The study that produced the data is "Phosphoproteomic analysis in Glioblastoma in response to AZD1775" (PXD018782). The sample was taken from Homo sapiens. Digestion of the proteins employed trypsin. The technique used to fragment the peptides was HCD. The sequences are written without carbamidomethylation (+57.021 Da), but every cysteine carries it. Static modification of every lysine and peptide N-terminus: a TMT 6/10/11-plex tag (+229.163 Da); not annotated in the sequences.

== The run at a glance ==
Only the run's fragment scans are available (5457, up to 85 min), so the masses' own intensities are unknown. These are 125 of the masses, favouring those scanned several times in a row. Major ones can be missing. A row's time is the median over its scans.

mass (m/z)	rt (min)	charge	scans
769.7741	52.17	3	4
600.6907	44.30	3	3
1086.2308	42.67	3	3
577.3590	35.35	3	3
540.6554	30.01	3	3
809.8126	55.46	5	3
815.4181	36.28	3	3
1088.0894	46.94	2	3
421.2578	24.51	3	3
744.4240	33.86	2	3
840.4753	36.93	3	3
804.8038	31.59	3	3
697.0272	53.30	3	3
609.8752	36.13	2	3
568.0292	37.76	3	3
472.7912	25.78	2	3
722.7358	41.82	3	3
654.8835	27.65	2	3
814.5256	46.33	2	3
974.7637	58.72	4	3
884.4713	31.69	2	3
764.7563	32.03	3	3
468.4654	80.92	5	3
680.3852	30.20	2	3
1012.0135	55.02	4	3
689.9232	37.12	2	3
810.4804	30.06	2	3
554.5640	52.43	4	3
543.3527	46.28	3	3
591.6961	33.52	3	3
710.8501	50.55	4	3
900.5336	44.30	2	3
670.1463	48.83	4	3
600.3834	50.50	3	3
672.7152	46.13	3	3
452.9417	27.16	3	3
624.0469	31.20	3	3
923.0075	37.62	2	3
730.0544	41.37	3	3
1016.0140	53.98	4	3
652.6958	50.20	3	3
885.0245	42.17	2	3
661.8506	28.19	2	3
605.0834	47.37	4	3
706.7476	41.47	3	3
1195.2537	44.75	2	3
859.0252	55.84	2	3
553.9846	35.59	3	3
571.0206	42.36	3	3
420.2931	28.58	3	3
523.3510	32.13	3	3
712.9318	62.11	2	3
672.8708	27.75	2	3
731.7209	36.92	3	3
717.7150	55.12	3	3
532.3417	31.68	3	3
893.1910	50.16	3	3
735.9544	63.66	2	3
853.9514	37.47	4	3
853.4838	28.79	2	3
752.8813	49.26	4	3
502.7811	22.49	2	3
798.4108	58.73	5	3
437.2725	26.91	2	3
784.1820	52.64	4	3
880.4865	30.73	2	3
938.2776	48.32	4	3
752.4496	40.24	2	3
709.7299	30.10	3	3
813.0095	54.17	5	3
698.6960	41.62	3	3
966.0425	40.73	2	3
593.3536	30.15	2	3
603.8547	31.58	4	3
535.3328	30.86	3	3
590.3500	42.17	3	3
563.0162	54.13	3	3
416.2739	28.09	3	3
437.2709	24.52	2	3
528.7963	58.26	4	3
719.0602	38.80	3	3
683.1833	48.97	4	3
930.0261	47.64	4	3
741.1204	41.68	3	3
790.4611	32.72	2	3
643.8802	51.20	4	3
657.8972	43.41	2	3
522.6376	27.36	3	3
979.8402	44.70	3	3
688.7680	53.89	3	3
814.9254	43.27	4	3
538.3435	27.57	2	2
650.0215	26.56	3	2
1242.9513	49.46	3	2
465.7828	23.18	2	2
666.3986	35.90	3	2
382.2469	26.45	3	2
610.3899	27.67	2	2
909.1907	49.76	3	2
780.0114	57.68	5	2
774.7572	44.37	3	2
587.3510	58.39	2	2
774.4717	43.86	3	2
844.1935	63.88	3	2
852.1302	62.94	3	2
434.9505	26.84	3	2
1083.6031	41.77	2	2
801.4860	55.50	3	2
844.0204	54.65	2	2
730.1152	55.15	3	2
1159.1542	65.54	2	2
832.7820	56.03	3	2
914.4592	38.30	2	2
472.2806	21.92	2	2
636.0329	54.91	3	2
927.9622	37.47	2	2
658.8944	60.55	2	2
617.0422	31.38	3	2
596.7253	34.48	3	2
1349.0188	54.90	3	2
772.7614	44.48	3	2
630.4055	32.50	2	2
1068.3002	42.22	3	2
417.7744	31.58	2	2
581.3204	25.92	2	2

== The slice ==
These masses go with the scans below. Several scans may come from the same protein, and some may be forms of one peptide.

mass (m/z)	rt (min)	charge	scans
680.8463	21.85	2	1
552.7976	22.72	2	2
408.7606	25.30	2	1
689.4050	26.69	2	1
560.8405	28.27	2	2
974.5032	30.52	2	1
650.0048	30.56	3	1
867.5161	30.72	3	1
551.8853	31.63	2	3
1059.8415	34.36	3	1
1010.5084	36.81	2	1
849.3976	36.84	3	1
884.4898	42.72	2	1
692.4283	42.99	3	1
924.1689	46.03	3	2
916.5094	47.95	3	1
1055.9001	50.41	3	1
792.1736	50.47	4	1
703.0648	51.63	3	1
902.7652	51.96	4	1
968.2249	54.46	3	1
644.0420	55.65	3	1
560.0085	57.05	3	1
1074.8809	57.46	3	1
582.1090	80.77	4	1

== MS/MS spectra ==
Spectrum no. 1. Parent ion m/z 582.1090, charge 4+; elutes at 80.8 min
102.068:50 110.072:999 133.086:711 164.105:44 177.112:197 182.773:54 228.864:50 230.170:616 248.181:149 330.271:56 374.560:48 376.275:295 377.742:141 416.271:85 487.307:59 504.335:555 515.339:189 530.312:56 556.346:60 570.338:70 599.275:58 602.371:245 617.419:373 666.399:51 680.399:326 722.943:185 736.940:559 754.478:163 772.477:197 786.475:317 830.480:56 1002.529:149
Interpreted peaks: imm(H) 110.072, intact tag 230.170, y1 376.275, y4^2+ 377.742, b2 416.271, y2-NH3 487.307, y2 504.335, b3 515.339, internal GDK 530.312, b12^3+ 570.338, b4 602.371, y3 617.419, b9^2+ 680.399, b10^2+ 736.940, y4 754.478, b11^2+ 786.475, b6 830.480, b8 1002.529
Peptide: SVVSLDGDKLVHIQK
Reliability: high

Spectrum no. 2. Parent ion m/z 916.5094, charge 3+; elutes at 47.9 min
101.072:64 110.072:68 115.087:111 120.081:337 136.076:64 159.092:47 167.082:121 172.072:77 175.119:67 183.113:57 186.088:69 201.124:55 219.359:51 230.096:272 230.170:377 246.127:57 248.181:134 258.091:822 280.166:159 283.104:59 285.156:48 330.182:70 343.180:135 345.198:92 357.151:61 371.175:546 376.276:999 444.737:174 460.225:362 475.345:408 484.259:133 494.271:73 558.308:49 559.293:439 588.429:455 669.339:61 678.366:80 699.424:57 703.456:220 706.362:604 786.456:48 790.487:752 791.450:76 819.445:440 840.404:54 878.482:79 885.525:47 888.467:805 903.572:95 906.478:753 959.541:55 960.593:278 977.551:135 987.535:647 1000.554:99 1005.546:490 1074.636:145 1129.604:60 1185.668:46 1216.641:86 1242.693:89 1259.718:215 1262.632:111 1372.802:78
Interpreted peaks: imm(Q) 101.072, imm(F) 120.081, internal NG 172.072, internal LS-H2O 183.113, internal GQ 186.088, internal LS 201.124, internal PC-CO 230.096, intact tag 230.170, internal PC 258.091, internal NGI 285.156, b1 345.198, internal GQNG 357.151, internal PCI 371.175, y1 376.276, b2 460.225, y2 475.345, internal PCIL 484.259, b3 559.293, y3 588.429, internal PCILGQ 669.339, a4 678.366, y4 703.456, b4 706.362, y5 790.487, a5 791.450, b5 819.445, a6 878.482, b6-H2O 888.467, y6 903.572, b6 906.478, y7 960.593, a7 977.551, b7-H2O 987.535, b7 1005.546, y8 1074.636, y9-NH3 1185.668, y10-NH3 1242.693, y10 1259.718, b9 1262.632, y11 1372.802
Peptide: DDVFLSVPCILGQNGISDLVK
Reliability: high

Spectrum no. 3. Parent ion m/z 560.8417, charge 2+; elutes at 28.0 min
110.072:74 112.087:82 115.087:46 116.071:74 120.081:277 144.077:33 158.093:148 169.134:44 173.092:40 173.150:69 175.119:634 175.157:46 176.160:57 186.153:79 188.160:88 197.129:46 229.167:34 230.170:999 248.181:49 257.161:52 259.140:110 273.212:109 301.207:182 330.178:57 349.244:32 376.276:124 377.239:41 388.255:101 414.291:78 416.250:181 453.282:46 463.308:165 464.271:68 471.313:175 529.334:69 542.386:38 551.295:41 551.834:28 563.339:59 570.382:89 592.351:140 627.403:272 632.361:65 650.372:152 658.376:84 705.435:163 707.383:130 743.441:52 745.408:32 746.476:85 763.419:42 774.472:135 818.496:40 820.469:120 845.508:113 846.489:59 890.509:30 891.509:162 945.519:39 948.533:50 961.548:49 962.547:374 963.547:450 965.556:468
Interpreted peaks: imm(R-NH3) 112.087, imm(F) 120.081, y1-NH3 158.093, y1 175.119, intact tag 230.170, y2-NH3 259.140, a1 273.212, b1 301.207, y3-NH3 330.178, b2 414.291, b3 471.313, a4 542.386, y5 551.295, parent-H2O^2+ 551.834, b4 570.382, b5 627.403, y7 707.383, a6 746.476, b6 774.472, y8 820.469, b7 845.508
Peptide: ALGVGFATR
Reliability: high

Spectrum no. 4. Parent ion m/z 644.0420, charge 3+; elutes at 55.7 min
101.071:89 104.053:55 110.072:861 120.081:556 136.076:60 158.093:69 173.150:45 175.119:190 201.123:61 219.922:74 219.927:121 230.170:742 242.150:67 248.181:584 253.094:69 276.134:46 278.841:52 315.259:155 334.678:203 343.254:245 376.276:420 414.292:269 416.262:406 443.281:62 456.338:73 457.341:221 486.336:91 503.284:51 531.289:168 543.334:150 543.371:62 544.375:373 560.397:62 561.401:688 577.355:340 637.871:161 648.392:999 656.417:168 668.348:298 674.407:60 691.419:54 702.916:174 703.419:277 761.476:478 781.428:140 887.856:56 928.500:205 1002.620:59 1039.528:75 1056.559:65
Interpreted peaks: imm(Q) 101.071, imm(H) 110.072, imm(F) 120.081, imm(Y) 136.076, y1-NH3 158.093, y1 175.119, intact tag 230.170, internal IQ 242.150, internal HD 253.094, internal QF 276.134, a1 315.259, y5^2+ 334.678, b1 343.254, b2 414.292, y3 416.262, y4 531.289, b3 577.355, b4 648.392, y5 668.348, b10-H2O^2+ 691.419, b5 761.476, y6 781.428, y7 928.500, b7 1002.620, y8-NH3 1039.528, y8 1056.559
Peptide: LAYAIIQFLHDQLR
Reliability: high

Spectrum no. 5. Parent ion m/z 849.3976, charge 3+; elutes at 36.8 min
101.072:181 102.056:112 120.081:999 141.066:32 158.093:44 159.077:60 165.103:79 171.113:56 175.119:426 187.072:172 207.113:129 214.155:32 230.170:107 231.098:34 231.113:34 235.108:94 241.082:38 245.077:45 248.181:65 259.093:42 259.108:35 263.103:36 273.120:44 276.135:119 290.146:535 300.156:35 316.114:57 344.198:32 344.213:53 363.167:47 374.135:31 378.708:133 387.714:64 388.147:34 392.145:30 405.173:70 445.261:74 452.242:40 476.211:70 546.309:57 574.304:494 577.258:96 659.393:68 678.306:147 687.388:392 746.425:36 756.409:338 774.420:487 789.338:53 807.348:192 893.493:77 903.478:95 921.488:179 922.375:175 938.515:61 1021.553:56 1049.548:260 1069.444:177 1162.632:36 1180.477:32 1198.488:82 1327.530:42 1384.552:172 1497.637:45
Interpreted peaks: imm(Q) 101.072, imm(E) 102.056, imm(F) 120.081, y1-NH3 158.093, internal GE-CO 159.077, internal LG 171.113, y1 175.119, internal GE 187.072, internal SF-CO 207.113, intact tag 230.170, internal TE 231.098, internal SF 235.108, internal EE-H2O 241.082, internal DE 245.077, internal EE 259.093, internal FD 263.103, y2-NH3 273.120, internal FQ 276.135, y2 290.146, internal LGE 300.156, internal GEE 316.114, b1 344.213, internal SFQ 363.167, internal EFD-H2O 374.135, y3-NH3 388.147, internal EFD 392.145, y3 405.173, b2 445.261, y4 476.211, a3 546.309, b3 574.304, y5 577.258, a4 659.393, y6 678.306, b4 687.388, a5 746.425, b5-H2O 756.409, b5 774.420, y7-H2O 789.338, y7 807.348, a6 893.493, b6-H2O 903.478, b6 921.488, y8 922.375, a7 1021.553, b7 1049.548, y9 1069.444, b8 1162.632, y10-H2O 1180.477, y10 1198.488, y11 1327.530, y12 1384.552, y13 1497.637
Peptide: NTEISFQLGEEFDETTADDR
Reliability: high

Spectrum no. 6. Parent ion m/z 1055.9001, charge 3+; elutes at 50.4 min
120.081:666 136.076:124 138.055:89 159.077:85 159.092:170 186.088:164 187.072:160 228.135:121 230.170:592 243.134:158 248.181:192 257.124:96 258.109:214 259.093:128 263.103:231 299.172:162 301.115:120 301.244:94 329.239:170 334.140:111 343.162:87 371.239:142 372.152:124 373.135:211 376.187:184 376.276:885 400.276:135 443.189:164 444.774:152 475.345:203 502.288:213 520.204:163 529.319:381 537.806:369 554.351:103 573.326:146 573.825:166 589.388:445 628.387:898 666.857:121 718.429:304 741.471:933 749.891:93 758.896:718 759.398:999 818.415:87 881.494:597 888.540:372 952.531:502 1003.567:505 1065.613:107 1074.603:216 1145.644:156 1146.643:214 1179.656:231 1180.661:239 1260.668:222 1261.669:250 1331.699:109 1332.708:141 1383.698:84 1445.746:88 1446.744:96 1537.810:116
Interpreted peaks: imm(F) 120.081, imm(Y) 136.076, internal DA-CO 159.077, internal AN 186.088, internal DA 187.072, internal NL 228.135, intact tag 230.170, internal IE 243.134, internal ANA 257.124, internal DAA 258.109, internal EE 259.093, internal FD 263.103, internal NAI 299.172, internal DAN 301.115, a1 301.244, b1 329.239, internal FDA 334.140, internal EVN 343.162, internal ADAN 372.152, internal DAAD 373.135, internal LFD 376.187, y1 376.276, b2 400.276, y2 475.345, b3 529.319, y3 589.388, b4 628.387, y4 718.429, b5 741.471, y5 881.494, b6 888.540, y6 952.531, b7 1003.567, y7 1065.613, b8 1074.603, b9 1145.644, b9 isotope 1146.643, y8 1179.656, y8 isotope 1180.661, b10 1260.668, b10 isotope 1261.669, b11 1331.699, b11 isotope 1332.708, y23^2+ 1383.698, b12 1445.746, b12 isotope 1446.744
Peptide: VAEVLFDAADANAIEEVNLAYENVK
Reliability: high

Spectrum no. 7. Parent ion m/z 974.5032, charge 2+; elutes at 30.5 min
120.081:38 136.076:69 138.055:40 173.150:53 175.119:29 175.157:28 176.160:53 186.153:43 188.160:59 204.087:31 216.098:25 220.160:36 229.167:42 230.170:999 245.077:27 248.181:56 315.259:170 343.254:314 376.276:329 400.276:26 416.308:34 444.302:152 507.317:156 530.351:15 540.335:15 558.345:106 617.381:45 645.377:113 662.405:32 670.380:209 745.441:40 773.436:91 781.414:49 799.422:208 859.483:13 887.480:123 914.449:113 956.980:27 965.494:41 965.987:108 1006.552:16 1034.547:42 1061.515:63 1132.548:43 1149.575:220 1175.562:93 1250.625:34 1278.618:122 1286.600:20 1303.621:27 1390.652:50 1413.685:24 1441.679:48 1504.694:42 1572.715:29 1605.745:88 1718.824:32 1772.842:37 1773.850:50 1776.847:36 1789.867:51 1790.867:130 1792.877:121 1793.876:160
Interpreted peaks: imm(F) 120.081, imm(Y) 136.076, internal TN 216.098, intact tag 230.170, internal DE 245.077, a1 315.259, b1 343.254, y1 376.276, a2 416.308, b2 444.302, y2 507.317, a3 530.351, b3-H2O 540.335, b3 558.345, a4 617.381, b4 645.377, y3 670.380, a5 745.441, b5 773.436, y4-H2O 781.414, y4 799.422, a6 859.483, b6 887.480, y5 914.449, parent-H2O^2+ 965.494, parent-NH3^2+ 965.987, a7 1006.552, b7 1034.547, y6 1061.515, b8-NH3 1132.548, b8 1149.575, y7 1175.562, a9 1250.625, b9 1278.618, y8-NH3 1286.600, y8 1303.621, y9 1390.652, a10 1413.685, b10 1441.679, y10 1504.694, b11 1572.715, y11 1605.745
Peptide: LTNSQNFDEYMK
Reliability: high

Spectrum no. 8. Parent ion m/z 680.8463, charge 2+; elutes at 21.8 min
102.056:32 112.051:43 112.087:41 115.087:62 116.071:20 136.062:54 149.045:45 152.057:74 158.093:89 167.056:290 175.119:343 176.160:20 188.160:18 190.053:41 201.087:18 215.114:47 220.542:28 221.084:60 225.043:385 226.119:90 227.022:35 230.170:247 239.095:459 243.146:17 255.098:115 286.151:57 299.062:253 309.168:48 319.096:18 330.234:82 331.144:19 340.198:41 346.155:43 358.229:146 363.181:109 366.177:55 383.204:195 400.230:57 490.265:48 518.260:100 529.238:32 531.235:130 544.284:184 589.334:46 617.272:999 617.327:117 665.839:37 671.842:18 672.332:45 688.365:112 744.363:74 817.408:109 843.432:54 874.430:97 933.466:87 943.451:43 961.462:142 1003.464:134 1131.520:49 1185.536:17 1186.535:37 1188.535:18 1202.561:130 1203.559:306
Interpreted peaks: imm(E) 102.056, imm(R-NH3) 112.087, y1-NH3 158.093, y1 175.119, intact tag 230.170, y2-NH3 286.151, a1 330.234, internal CVA 331.144, b1 358.229, y3-NH3 383.204, y3 400.230, a2 490.265, b2 518.260, y5 544.284, a3 589.334, b3 617.327, parent-H2O^2+ 671.842, parent-NH3^2+ 672.332, b4 688.365, y7 744.363, b5 817.408, y8 843.432, b6 874.430, a7 933.466, b7-H2O 943.451, b7 961.462, y9 1003.464
Peptide: QCVAEGSPQR
Reliability: high

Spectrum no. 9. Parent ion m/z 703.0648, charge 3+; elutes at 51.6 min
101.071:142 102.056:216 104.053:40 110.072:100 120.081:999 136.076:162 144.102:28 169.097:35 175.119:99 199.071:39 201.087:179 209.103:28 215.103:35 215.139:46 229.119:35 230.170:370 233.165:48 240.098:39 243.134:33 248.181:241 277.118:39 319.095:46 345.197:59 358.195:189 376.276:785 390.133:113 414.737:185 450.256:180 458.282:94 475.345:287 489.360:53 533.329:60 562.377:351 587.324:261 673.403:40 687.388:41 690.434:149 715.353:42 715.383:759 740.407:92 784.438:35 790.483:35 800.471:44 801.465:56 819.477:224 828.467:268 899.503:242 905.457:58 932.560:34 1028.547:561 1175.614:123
Interpreted peaks: imm(Q) 101.071, imm(E) 102.056, imm(F) 120.081, internal AE 201.087, internal IE-CO 215.139, intact tag 230.170, internal IE 243.134, internal EF 277.118, b1 345.197, y1 376.276, b2 458.282, y2 475.345, y3 562.377, b3 587.324, y4-NH3 673.403, a4 687.388, y4 690.434, b4 715.383, a5 800.471, y5-H2O 801.465, y5 819.477, b5 828.467, b6 899.503, y6 932.560, b7 1028.547, b8 1175.614
Peptide: DIEQIAEFLEQSVK
Reliability: high

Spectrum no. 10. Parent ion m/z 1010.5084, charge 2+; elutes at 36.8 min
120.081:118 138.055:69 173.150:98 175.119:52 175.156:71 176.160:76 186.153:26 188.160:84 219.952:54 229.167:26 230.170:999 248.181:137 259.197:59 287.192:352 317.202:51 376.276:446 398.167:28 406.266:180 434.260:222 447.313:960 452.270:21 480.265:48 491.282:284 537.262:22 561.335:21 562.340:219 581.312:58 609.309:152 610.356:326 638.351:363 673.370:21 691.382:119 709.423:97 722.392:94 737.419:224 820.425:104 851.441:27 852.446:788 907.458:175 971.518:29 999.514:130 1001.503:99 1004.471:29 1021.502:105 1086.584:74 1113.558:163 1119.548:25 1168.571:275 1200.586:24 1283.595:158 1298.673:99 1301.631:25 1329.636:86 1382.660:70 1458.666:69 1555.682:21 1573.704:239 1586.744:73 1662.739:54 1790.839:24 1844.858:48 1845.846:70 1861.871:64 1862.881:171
Interpreted peaks: imm(F) 120.081, intact tag 230.170, a1 259.197, b1 287.192, y1 376.276, a2 406.266, b2 434.260, y2 447.313, b3 491.282, y3 562.340, a4 610.356, b4 638.351, y4-H2O 673.370, y4 691.382, a5 709.423, b5 737.419, y5 820.425, b6 852.446, y6 907.458, a7 971.518, b7 999.514, parent-H2O^2+ 1001.503, y7-NH3 1004.471, y7 1021.502, b8 1113.558, y8 1168.571, b9 1200.586, y9 1283.595, a10 1301.631, b10 1329.636, y10 1382.660, b11 1458.666, b12-H2O 1555.682, b12 1573.704, y12 1586.744
Peptide: GFGFVDFNSEEDAK
Reliability: high

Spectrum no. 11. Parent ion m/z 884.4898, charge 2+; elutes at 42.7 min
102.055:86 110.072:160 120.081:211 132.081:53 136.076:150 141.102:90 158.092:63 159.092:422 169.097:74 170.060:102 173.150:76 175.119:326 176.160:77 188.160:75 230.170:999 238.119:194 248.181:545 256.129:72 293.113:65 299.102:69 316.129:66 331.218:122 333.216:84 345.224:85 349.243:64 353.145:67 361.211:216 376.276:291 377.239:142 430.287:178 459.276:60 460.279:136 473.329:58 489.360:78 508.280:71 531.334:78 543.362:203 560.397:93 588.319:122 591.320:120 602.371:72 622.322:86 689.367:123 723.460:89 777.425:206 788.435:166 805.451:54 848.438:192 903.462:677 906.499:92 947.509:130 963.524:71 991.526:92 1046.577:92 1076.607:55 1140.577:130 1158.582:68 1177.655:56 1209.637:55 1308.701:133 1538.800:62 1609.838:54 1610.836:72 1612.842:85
Interpreted peaks: imm(F) 120.081, y1-NH3 158.092, y1 175.119, intact tag 230.170, a1 333.216, y3 345.224, b1 361.211, b2 460.279, y5 543.362, b3 591.320, b5 805.451, b6 906.499, y9 963.524, y10 1076.607, y11 1177.655, y12 1308.701
Peptide: MVMTLTFGDVVAVR
Reliability: high
Further peaks fit a co-eluting peptide: TVTAMDVVYALK, 2+, precursor 885.02. Ions: y1 376.276, b2 430.287, y2 489.360, b3 531.334, y3 560.397, b4 602.371, y4 723.460, b6 848.438, b7 947.509, b8 1046.577, b9 1209.637

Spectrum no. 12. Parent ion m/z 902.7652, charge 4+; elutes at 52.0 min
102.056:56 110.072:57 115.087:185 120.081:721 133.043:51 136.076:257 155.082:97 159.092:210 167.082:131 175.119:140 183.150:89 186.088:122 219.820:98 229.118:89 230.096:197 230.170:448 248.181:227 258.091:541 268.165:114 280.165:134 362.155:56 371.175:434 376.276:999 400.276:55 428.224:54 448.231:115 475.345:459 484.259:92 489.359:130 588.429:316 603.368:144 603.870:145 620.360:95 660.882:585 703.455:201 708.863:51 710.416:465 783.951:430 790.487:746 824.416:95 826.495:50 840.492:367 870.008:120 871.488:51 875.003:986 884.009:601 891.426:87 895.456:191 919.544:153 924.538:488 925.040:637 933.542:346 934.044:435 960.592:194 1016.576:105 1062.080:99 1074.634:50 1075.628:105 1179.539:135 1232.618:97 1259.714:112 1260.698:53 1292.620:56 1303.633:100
Compared with scan 2, the neutral mass is about 860.53 Da heavier. Shared peaks include scan 2's y1, y2, y3, y4, y5, y7, y8 and y10.
Interpreted peaks: imm(F) 120.081, imm(C(cam)) 133.043, imm(Y) 136.076, internal GQ 186.088, internal DL 229.118, internal PC-CO 230.096, intact tag 230.170, internal PC 258.091, internal PCI 371.175, y1 376.276, b2 400.276, y2 475.345, internal PCIL 484.259, y3 588.429, b7^2+ 603.368, b7^2+ isotope 603.870, b4 620.360, b8^2+ 660.882, y4 703.455, b9^2+ 710.416, b10^2+ 783.951, y5 790.487, b11^2+ 840.492, b12-H2O^2+ 875.003, b12^2+ 884.009, b13-H2O^2+ 924.538, b13-H2O^2+ isotope 925.040, b13^2+ 933.542, b13^2+ isotope 934.044, y7 960.592, b15^2+ 1062.080, y8 1074.634, y10 1259.714
Peptide: GLYGIKDDVFLSVPCILGQNGISDLVK
Reliability: high

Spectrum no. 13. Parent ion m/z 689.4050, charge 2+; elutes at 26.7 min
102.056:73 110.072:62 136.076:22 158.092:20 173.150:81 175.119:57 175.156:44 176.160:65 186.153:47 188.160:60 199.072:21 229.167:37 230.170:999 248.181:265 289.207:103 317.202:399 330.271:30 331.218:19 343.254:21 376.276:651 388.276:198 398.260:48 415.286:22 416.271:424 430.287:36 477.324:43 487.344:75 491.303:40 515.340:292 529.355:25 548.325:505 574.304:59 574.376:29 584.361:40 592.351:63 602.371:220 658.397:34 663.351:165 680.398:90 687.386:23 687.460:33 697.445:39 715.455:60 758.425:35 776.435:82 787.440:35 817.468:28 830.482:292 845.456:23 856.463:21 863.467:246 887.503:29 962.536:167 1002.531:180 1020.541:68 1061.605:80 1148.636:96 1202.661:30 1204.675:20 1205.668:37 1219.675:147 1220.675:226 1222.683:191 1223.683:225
Compared with scan 1, this peptide measures about 947.61 Da lighter. The peaks in common include that scan's b2, b3, b4, b6, b8 and y1.
Interpreted peaks: intact tag 230.170, a1 289.207, b1 317.202, y1 376.276, a2 388.276, b2-H2O 398.260, b2 416.271, a3 487.344, y2 491.303, b3 515.340, y3 548.325, a4 574.376, b4-H2O 584.361, b4 602.371, y4 663.351, parent-H2O^2+ 680.398, a5 687.460, b5-H2O 697.445, b5 715.455, y5-H2O 758.425, y5 776.435, b6 830.482, y6-H2O 845.456, y6 863.467, b7 887.503, y7 962.536, b8 1002.531, y8 1061.605
Peptide: SVVSLDGDK
Reliability: high

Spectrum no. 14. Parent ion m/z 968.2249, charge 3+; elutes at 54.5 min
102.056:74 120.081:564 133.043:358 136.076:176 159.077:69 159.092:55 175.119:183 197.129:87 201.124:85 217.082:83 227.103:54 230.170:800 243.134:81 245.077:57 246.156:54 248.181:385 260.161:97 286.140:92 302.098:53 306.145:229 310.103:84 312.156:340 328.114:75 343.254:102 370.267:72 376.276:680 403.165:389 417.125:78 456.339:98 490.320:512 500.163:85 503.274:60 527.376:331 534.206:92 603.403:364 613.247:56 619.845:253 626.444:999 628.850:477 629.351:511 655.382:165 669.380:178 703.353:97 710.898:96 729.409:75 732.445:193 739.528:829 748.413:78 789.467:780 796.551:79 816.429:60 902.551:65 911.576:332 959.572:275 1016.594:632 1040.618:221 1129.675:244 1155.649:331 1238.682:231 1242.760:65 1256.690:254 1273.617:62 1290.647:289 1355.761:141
Interpreted peaks: imm(E) 102.056, imm(F) 120.081, internal TG 159.077, internal TV 201.124, internal DT 217.082, intact tag 230.170, internal EL 243.134, internal DE 245.077, internal IGD 286.140, internal GDE 302.098, internal TGF 306.145, b1 343.254, y1 376.276, internal GDED 417.125, b2 456.339, y2 490.320, b3 527.376, y3 603.403, b4 626.444, y4 732.445, b5 739.528, y5 789.467, b6 796.551, y6 902.551, b7 911.576, y7 959.572, y8 1016.594, b8 1040.618, y9 1129.675, b9 1155.649, b10-H2O 1238.682, y10 1242.760, b10 1256.690, b11 1355.761
Peptide: LIAVIGDEDTVTGFLLGGIGELNK
Reliability: high

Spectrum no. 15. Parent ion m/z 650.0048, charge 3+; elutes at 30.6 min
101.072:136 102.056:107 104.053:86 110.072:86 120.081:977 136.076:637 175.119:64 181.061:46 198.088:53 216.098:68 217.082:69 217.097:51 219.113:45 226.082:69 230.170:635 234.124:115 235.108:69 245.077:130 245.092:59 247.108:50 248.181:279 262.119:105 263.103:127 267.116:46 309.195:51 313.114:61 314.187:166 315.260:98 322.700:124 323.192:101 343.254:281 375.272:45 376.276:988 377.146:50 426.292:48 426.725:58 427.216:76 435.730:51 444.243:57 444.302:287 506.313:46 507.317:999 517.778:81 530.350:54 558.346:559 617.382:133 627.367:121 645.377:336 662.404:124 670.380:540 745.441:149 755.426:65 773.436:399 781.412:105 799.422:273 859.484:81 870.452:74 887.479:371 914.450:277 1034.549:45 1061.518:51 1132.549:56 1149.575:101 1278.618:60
Same neutral mass as scan 7, at another charge and at about the same time. Shared peaks include scan 7's b8, b9, y1, y2, y3, y4, y5 and y6.
Interpreted peaks: imm(Q) 101.072, imm(E) 102.056, imm(M) 104.053, imm(F) 120.081, imm(Y) 136.076, internal TN-H2O 198.088, internal TN 216.098, internal DE-CO 217.082, intact tag 230.170, internal NF-CO 234.124, internal FD-CO 235.108, internal DE 245.077, internal NF 262.119, internal FD 263.103, a1 315.260, b1 343.254, y1 376.276, internal NFD 377.146, b2-H2O 426.292, b2 444.302, y2 507.317, a3 530.350, b3 558.346, a4 617.382, b4-H2O 627.367, b4 645.377, y3 670.380, a5 745.441, b5-H2O 755.426, b5 773.436, y4-H2O 781.412, y4 799.422, a6 859.484, b6-NH3 870.452, b6 887.479, y5 914.450, b7 1034.549, y6 1061.518, b8-NH3 1132.549, b8 1149.575, b9 1278.618
Peptide: LTNSQNFDEYMK
Reliability: high

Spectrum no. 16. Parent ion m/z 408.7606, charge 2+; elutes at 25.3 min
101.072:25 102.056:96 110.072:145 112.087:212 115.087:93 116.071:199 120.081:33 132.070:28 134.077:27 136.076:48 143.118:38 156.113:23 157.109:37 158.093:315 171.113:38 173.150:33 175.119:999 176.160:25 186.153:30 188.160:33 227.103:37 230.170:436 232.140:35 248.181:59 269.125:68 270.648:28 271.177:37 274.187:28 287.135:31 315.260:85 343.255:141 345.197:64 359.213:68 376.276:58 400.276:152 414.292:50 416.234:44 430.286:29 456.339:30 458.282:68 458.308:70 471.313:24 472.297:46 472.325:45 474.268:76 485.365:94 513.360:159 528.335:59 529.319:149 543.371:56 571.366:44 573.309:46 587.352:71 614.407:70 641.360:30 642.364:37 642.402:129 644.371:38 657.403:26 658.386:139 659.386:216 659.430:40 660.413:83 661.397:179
Interpreted peaks: no assignments
Peptide: no confident match

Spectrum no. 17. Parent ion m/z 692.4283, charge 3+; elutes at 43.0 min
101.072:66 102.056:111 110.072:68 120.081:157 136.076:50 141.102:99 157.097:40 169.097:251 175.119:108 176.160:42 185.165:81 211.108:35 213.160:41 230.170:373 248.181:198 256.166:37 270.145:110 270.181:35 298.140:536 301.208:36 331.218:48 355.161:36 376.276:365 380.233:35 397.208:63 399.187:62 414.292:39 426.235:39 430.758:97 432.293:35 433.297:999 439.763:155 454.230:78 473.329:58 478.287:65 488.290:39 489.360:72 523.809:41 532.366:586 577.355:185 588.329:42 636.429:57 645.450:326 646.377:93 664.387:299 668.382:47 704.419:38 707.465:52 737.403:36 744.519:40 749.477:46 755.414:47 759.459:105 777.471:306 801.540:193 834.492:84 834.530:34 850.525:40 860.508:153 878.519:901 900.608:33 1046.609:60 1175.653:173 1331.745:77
Interpreted peaks: no assignments
Peptide: unassigned

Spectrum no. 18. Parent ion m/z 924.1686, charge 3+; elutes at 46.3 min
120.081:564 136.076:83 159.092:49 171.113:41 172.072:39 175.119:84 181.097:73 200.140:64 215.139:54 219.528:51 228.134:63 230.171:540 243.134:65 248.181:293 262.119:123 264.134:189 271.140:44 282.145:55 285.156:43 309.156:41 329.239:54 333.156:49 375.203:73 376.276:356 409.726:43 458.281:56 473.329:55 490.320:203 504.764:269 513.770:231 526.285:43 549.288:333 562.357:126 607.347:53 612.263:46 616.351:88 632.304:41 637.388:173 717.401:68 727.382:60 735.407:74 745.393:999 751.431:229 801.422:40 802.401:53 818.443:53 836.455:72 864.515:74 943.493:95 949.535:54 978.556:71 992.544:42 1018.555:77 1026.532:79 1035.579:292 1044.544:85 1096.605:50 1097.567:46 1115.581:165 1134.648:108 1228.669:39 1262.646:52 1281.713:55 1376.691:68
Interpreted peaks: imm(F) 120.081, internal GN 172.072, internal NL-CO 200.140, internal NL 228.134, intact tag 230.171, internal FN 262.119, internal VGN 271.140, internal GNL 285.156, b1 329.239, internal AFN 333.156, internal FNL 375.203, y1 376.276, b2 458.281, y2 490.320, b4 616.351, internal PTTAFN 632.304, y3 637.388, a5 717.401, b5-H2O 727.382, b5 745.393, y4 751.431, y5 864.515, b7 943.493, y6 978.556, y7-NH3 1018.555, b8-H2O 1026.532, y7 1035.579, b8 1044.544, b9-H2O 1097.567, b9 1115.581, y8 1134.648, b10 1262.646, y9 1281.713, b11 1376.691
Peptide: VEGTEPTTAFNLFVGNLNFNK
Reliability: high

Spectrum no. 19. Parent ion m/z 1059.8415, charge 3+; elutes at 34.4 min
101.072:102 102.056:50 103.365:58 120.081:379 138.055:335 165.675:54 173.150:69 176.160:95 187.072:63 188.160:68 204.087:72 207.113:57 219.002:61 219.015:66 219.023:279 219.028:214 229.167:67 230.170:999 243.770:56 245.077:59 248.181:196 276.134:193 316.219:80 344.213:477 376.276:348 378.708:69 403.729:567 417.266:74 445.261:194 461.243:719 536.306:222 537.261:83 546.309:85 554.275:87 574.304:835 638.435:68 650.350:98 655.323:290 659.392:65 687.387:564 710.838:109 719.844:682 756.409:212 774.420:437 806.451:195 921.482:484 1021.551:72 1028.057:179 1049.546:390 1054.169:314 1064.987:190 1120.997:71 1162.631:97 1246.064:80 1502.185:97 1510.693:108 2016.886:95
Compared with scan 5, the neutral mass is about 631.33 Da heavier. The peaks in common include that scan's b1, b2, b3, b4, b5, b6, b7 and b8. Shifted by that mass: scan 5's y1 to 806.451 (y4 here).
Interpreted peaks: imm(Q) 101.072, imm(E) 102.056, imm(F) 120.081, internal GE 187.072, intact tag 230.170, internal DE 245.077, internal FQ 276.134, a1 316.219, b1 344.213, y1 376.276, y4^2+ 403.729, a2 417.266, b2 445.261, y5^2+ 461.243, y2 536.306, a3 546.309, y7^2+ 554.275, b3 574.304, y3 650.350, y9^2+ 655.323, a4 659.392, b4 687.387, y10-H2O^2+ 710.838, y10^2+ 719.844, b5-H2O 756.409, b5 774.420, y4 806.451, b6 921.482, a7 1021.551, b7 1049.546, parent-NH3^3+ 1054.169, y16^2+ 1064.987, b8 1162.631, y19^2+ 1246.064
Peptide: NTEISFQLGEEFDETTADDRNCK
Reliability: high

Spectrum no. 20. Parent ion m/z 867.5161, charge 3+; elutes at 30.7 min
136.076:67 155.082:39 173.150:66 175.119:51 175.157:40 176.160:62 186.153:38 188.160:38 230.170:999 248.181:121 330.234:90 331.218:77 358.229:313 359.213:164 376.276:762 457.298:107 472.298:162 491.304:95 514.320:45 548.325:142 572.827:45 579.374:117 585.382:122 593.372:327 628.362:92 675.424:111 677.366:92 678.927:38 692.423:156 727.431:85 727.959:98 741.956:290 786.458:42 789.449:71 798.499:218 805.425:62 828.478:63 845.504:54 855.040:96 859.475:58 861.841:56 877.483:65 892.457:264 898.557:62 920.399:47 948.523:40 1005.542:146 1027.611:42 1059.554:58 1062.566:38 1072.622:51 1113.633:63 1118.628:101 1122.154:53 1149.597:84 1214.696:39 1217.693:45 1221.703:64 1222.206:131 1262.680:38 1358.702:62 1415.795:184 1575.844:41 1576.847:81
Interpreted peaks: intact tag 230.170, a1 330.234, b1 358.229, y1 376.276, b2 457.298, y2 491.304, b3 514.320, y3 548.325, b7^2+ 593.372, b4 628.362, y4 677.366, b9^2+ 692.423, b5 727.431, b10^2+ 741.956, b11^2+ 798.499, y5 805.425, b6 828.478, b12^2+ 855.040, parent-NH3^3+ 861.841, y6 892.457, b13^2+ 898.557, y7 1005.542, y16^2+ 1072.622, y17-NH3^2+ 1113.633, y8 1118.628, y17^2+ 1122.154, y9 1217.693, y11 1415.795
Peptide: QVGNVTKPTVIISQEGDK
Reliability: high

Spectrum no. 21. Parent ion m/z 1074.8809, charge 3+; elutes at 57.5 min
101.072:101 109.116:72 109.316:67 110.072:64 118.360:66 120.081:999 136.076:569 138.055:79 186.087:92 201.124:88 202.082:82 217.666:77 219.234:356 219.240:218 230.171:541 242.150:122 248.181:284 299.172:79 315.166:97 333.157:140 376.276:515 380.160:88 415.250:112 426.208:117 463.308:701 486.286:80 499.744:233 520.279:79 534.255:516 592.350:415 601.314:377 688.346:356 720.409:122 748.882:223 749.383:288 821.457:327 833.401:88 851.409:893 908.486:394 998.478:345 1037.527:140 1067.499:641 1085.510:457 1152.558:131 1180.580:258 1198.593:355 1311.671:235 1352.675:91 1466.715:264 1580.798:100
Interpreted peaks: imm(Q) 101.072, imm(F) 120.081, imm(Y) 136.076, internal QG 186.087, internal SL 201.124, internal NS 202.082, intact tag 230.171, internal LQ 242.150, internal LQG 299.172, internal INS 315.166, internal QGF 333.157, y1 376.276, b2 415.250, y2 463.308, b3 486.286, y3 592.350, b4 601.314, b5 688.346, y4 720.409, y5 821.457, b6-H2O 833.401, b6 851.409, y6 908.486, b7 998.478, y7 1037.527, b8-H2O 1067.499, b8 1085.510, y8 1152.558, b9-H2O 1180.580, b9 1198.593, b10 1311.671, y10 1352.675, y11 1466.715
Peptide: NAADSYFSLLQGFINSLDESTQESK
Reliability: high

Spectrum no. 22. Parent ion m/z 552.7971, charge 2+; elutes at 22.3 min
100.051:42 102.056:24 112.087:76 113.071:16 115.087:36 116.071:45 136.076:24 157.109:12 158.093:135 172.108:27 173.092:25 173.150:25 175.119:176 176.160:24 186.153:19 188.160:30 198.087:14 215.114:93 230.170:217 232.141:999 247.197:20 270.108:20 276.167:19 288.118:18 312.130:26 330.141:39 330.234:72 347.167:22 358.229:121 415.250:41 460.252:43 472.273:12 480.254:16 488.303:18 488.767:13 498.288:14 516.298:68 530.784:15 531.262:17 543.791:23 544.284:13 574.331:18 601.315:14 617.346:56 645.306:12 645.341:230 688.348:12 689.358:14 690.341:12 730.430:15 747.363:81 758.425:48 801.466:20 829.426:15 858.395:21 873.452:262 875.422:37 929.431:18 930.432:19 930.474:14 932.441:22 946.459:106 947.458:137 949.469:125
Interpreted peaks: imm(E) 102.056, imm(R-NH3) 112.087, y1-H2O 157.109, y1-NH3 158.093, y1 175.119, y2-NH3 215.114, intact tag 230.170, y2 232.141, internal GTE-H2O 270.108, internal GTE 288.118, y3-NH3 330.141, a1 330.234, y3 347.167, b1 358.229, b2 415.250, y4 460.252, a3 488.303, b3-H2O 498.288, b3 516.298, parent-H2O^2+ 543.791, parent-NH3^2+ 544.284, a4 617.346, b4 645.341, y6 690.341, a5 730.430, y7 747.363, b5 758.425, b6 873.452, b7 930.474
Peptide: QGTEIDGR
Reliability: high

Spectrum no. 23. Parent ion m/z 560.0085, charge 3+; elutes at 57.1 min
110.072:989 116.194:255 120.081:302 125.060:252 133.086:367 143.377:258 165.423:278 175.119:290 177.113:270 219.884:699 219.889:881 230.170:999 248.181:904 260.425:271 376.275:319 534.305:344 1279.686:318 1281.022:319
Interpreted peaks: no assignments
Peptide: unidentified

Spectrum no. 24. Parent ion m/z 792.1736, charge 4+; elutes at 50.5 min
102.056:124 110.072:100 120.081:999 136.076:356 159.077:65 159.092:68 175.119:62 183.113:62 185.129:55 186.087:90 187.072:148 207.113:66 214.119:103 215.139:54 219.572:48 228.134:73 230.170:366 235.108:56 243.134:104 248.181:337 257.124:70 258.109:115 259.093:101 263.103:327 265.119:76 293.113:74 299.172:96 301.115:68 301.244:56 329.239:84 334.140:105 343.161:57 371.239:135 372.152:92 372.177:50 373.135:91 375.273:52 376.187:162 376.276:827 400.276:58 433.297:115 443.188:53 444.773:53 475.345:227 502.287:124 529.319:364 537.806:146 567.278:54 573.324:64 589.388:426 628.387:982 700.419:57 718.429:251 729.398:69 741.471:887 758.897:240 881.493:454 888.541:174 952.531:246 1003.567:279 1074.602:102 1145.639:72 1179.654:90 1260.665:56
The same neutral mass as scan 6, at another charge and at about the same time. The peaks in common include scan 6's b10, y1, y2, y3, y4, y5, y6 and y8.
Interpreted peaks: imm(E) 102.056, imm(F) 120.081, imm(Y) 136.076, internal DA-CO 159.077, internal AI 185.129, internal AN 186.087, internal DA 187.072, internal AY-CO 207.113, internal VN 214.119, internal IE-CO 215.139, internal NL 228.134, intact tag 230.170, internal AY 235.108, internal IE 243.134, internal ANA 257.124, internal DAA 258.109, internal EE 259.093, internal FD 263.103, internal YE-CO 265.119, internal YE 293.113, internal NAI 299.172, internal DAN 301.115, a1 301.244, b1 329.239, internal FDA 334.140, internal EVN 343.161, internal ADAN 372.152, internal IEE 372.177, internal DAAD 373.135, internal LFD 376.187, y1 376.276, b2 400.276, y2 475.345, b3 529.319, y3 589.388, b4 628.387, y4-H2O 700.419, y4 718.429, b5 741.471, y5 881.493, b6 888.541, y6 952.531, b7 1003.567, b8 1074.602, b9 1145.639, y8 1179.654, b10 1260.665
Peptide: VAEVLFDAADANAIEEVNLAYENVK
Reliability: high

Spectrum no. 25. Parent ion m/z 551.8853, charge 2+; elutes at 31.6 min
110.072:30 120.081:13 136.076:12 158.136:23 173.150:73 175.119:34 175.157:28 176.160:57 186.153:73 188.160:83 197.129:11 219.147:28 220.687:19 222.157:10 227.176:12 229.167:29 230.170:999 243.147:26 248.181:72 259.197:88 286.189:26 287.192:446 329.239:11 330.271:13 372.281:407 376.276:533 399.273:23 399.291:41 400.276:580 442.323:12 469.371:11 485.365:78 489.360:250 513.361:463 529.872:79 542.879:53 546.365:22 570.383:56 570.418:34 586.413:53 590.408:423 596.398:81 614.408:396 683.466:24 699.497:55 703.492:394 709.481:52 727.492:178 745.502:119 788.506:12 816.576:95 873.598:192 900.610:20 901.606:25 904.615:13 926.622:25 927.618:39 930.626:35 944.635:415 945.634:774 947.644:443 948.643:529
Interpreted peaks: no assignments
Peptide: not identified

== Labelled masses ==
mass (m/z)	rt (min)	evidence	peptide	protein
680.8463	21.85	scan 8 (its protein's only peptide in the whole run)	QCVAEGSPQR	NID1 (rests on one peptide)
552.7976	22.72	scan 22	QGTEIDGR	NCL
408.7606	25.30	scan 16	unknown	-
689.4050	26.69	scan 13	SVVSLDGDK	FABP7
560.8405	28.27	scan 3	ALGVGFATR	FABP7
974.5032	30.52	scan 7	LTNSQNFDEYMK	FABP7
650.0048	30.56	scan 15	LTNSQNFDEYMK	FABP7
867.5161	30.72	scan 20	QVGNVTKPTVIISQEGDK	FABP7
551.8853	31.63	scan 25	unknown	-
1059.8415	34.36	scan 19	NTEISFQLGEEFDETTADDRNCK	FABP7
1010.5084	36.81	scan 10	GFGFVDFNSEEDAK	NCL
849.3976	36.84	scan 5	NTEISFQLGEEFDETTADDR	FABP7
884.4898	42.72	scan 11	MVMTLTFGDVVAVR	FABP7
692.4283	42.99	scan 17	unknown	-
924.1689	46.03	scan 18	VEGTEPTTAFNLFVGNLNFNK	NCL
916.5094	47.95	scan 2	DDVFLSVPCILGQNGISDLVK	LDHA
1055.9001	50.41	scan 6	VAEVLFDAADANAIEEVNLAYENVK	DYNC1H1
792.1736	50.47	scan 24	VAEVLFDAADANAIEEVNLAYENVK	DYNC1H1
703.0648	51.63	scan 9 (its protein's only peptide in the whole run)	DIEQIAEFLEQSVK	LIG1 (rests on one peptide)
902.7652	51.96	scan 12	GLYGIKDDVFLSVPCILGQNGISDLVK	LDHA
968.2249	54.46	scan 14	LIAVIGDEDTVTGFLLGGIGELNK	ATP6V1F
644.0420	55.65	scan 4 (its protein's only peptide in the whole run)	LAYAIIQFLHDQLR	SGTA (rests on one peptide)
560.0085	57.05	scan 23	unknown	-
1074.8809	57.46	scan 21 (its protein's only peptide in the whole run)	NAADSYFSLLQGFINSLDESTQESK	BROX (rests on one peptide)
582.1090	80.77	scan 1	SVVSLDGDKLVHIQK	FABP7

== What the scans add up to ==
- Scans 1, 3, 5, 7, 11, 13, 15, 19 and 20: 8 peptides of Fatty acid-binding protein, brain (FABP7, O15540). These scans cover residues 11-49, 60-97 and 114-127 of its 132 residues.
- Scans 2 and 12: 2 peptides of L-lactate dehydrogenase A chain (LDHA, P00338). These scans cover residues 279-305 of its 332 residues.
- Scans 10, 18 and 22: 3 peptides of Nucleolin (NCL, P19338). These scans cover residues 298-318, 450-457 and 611-624 of its 710 residues.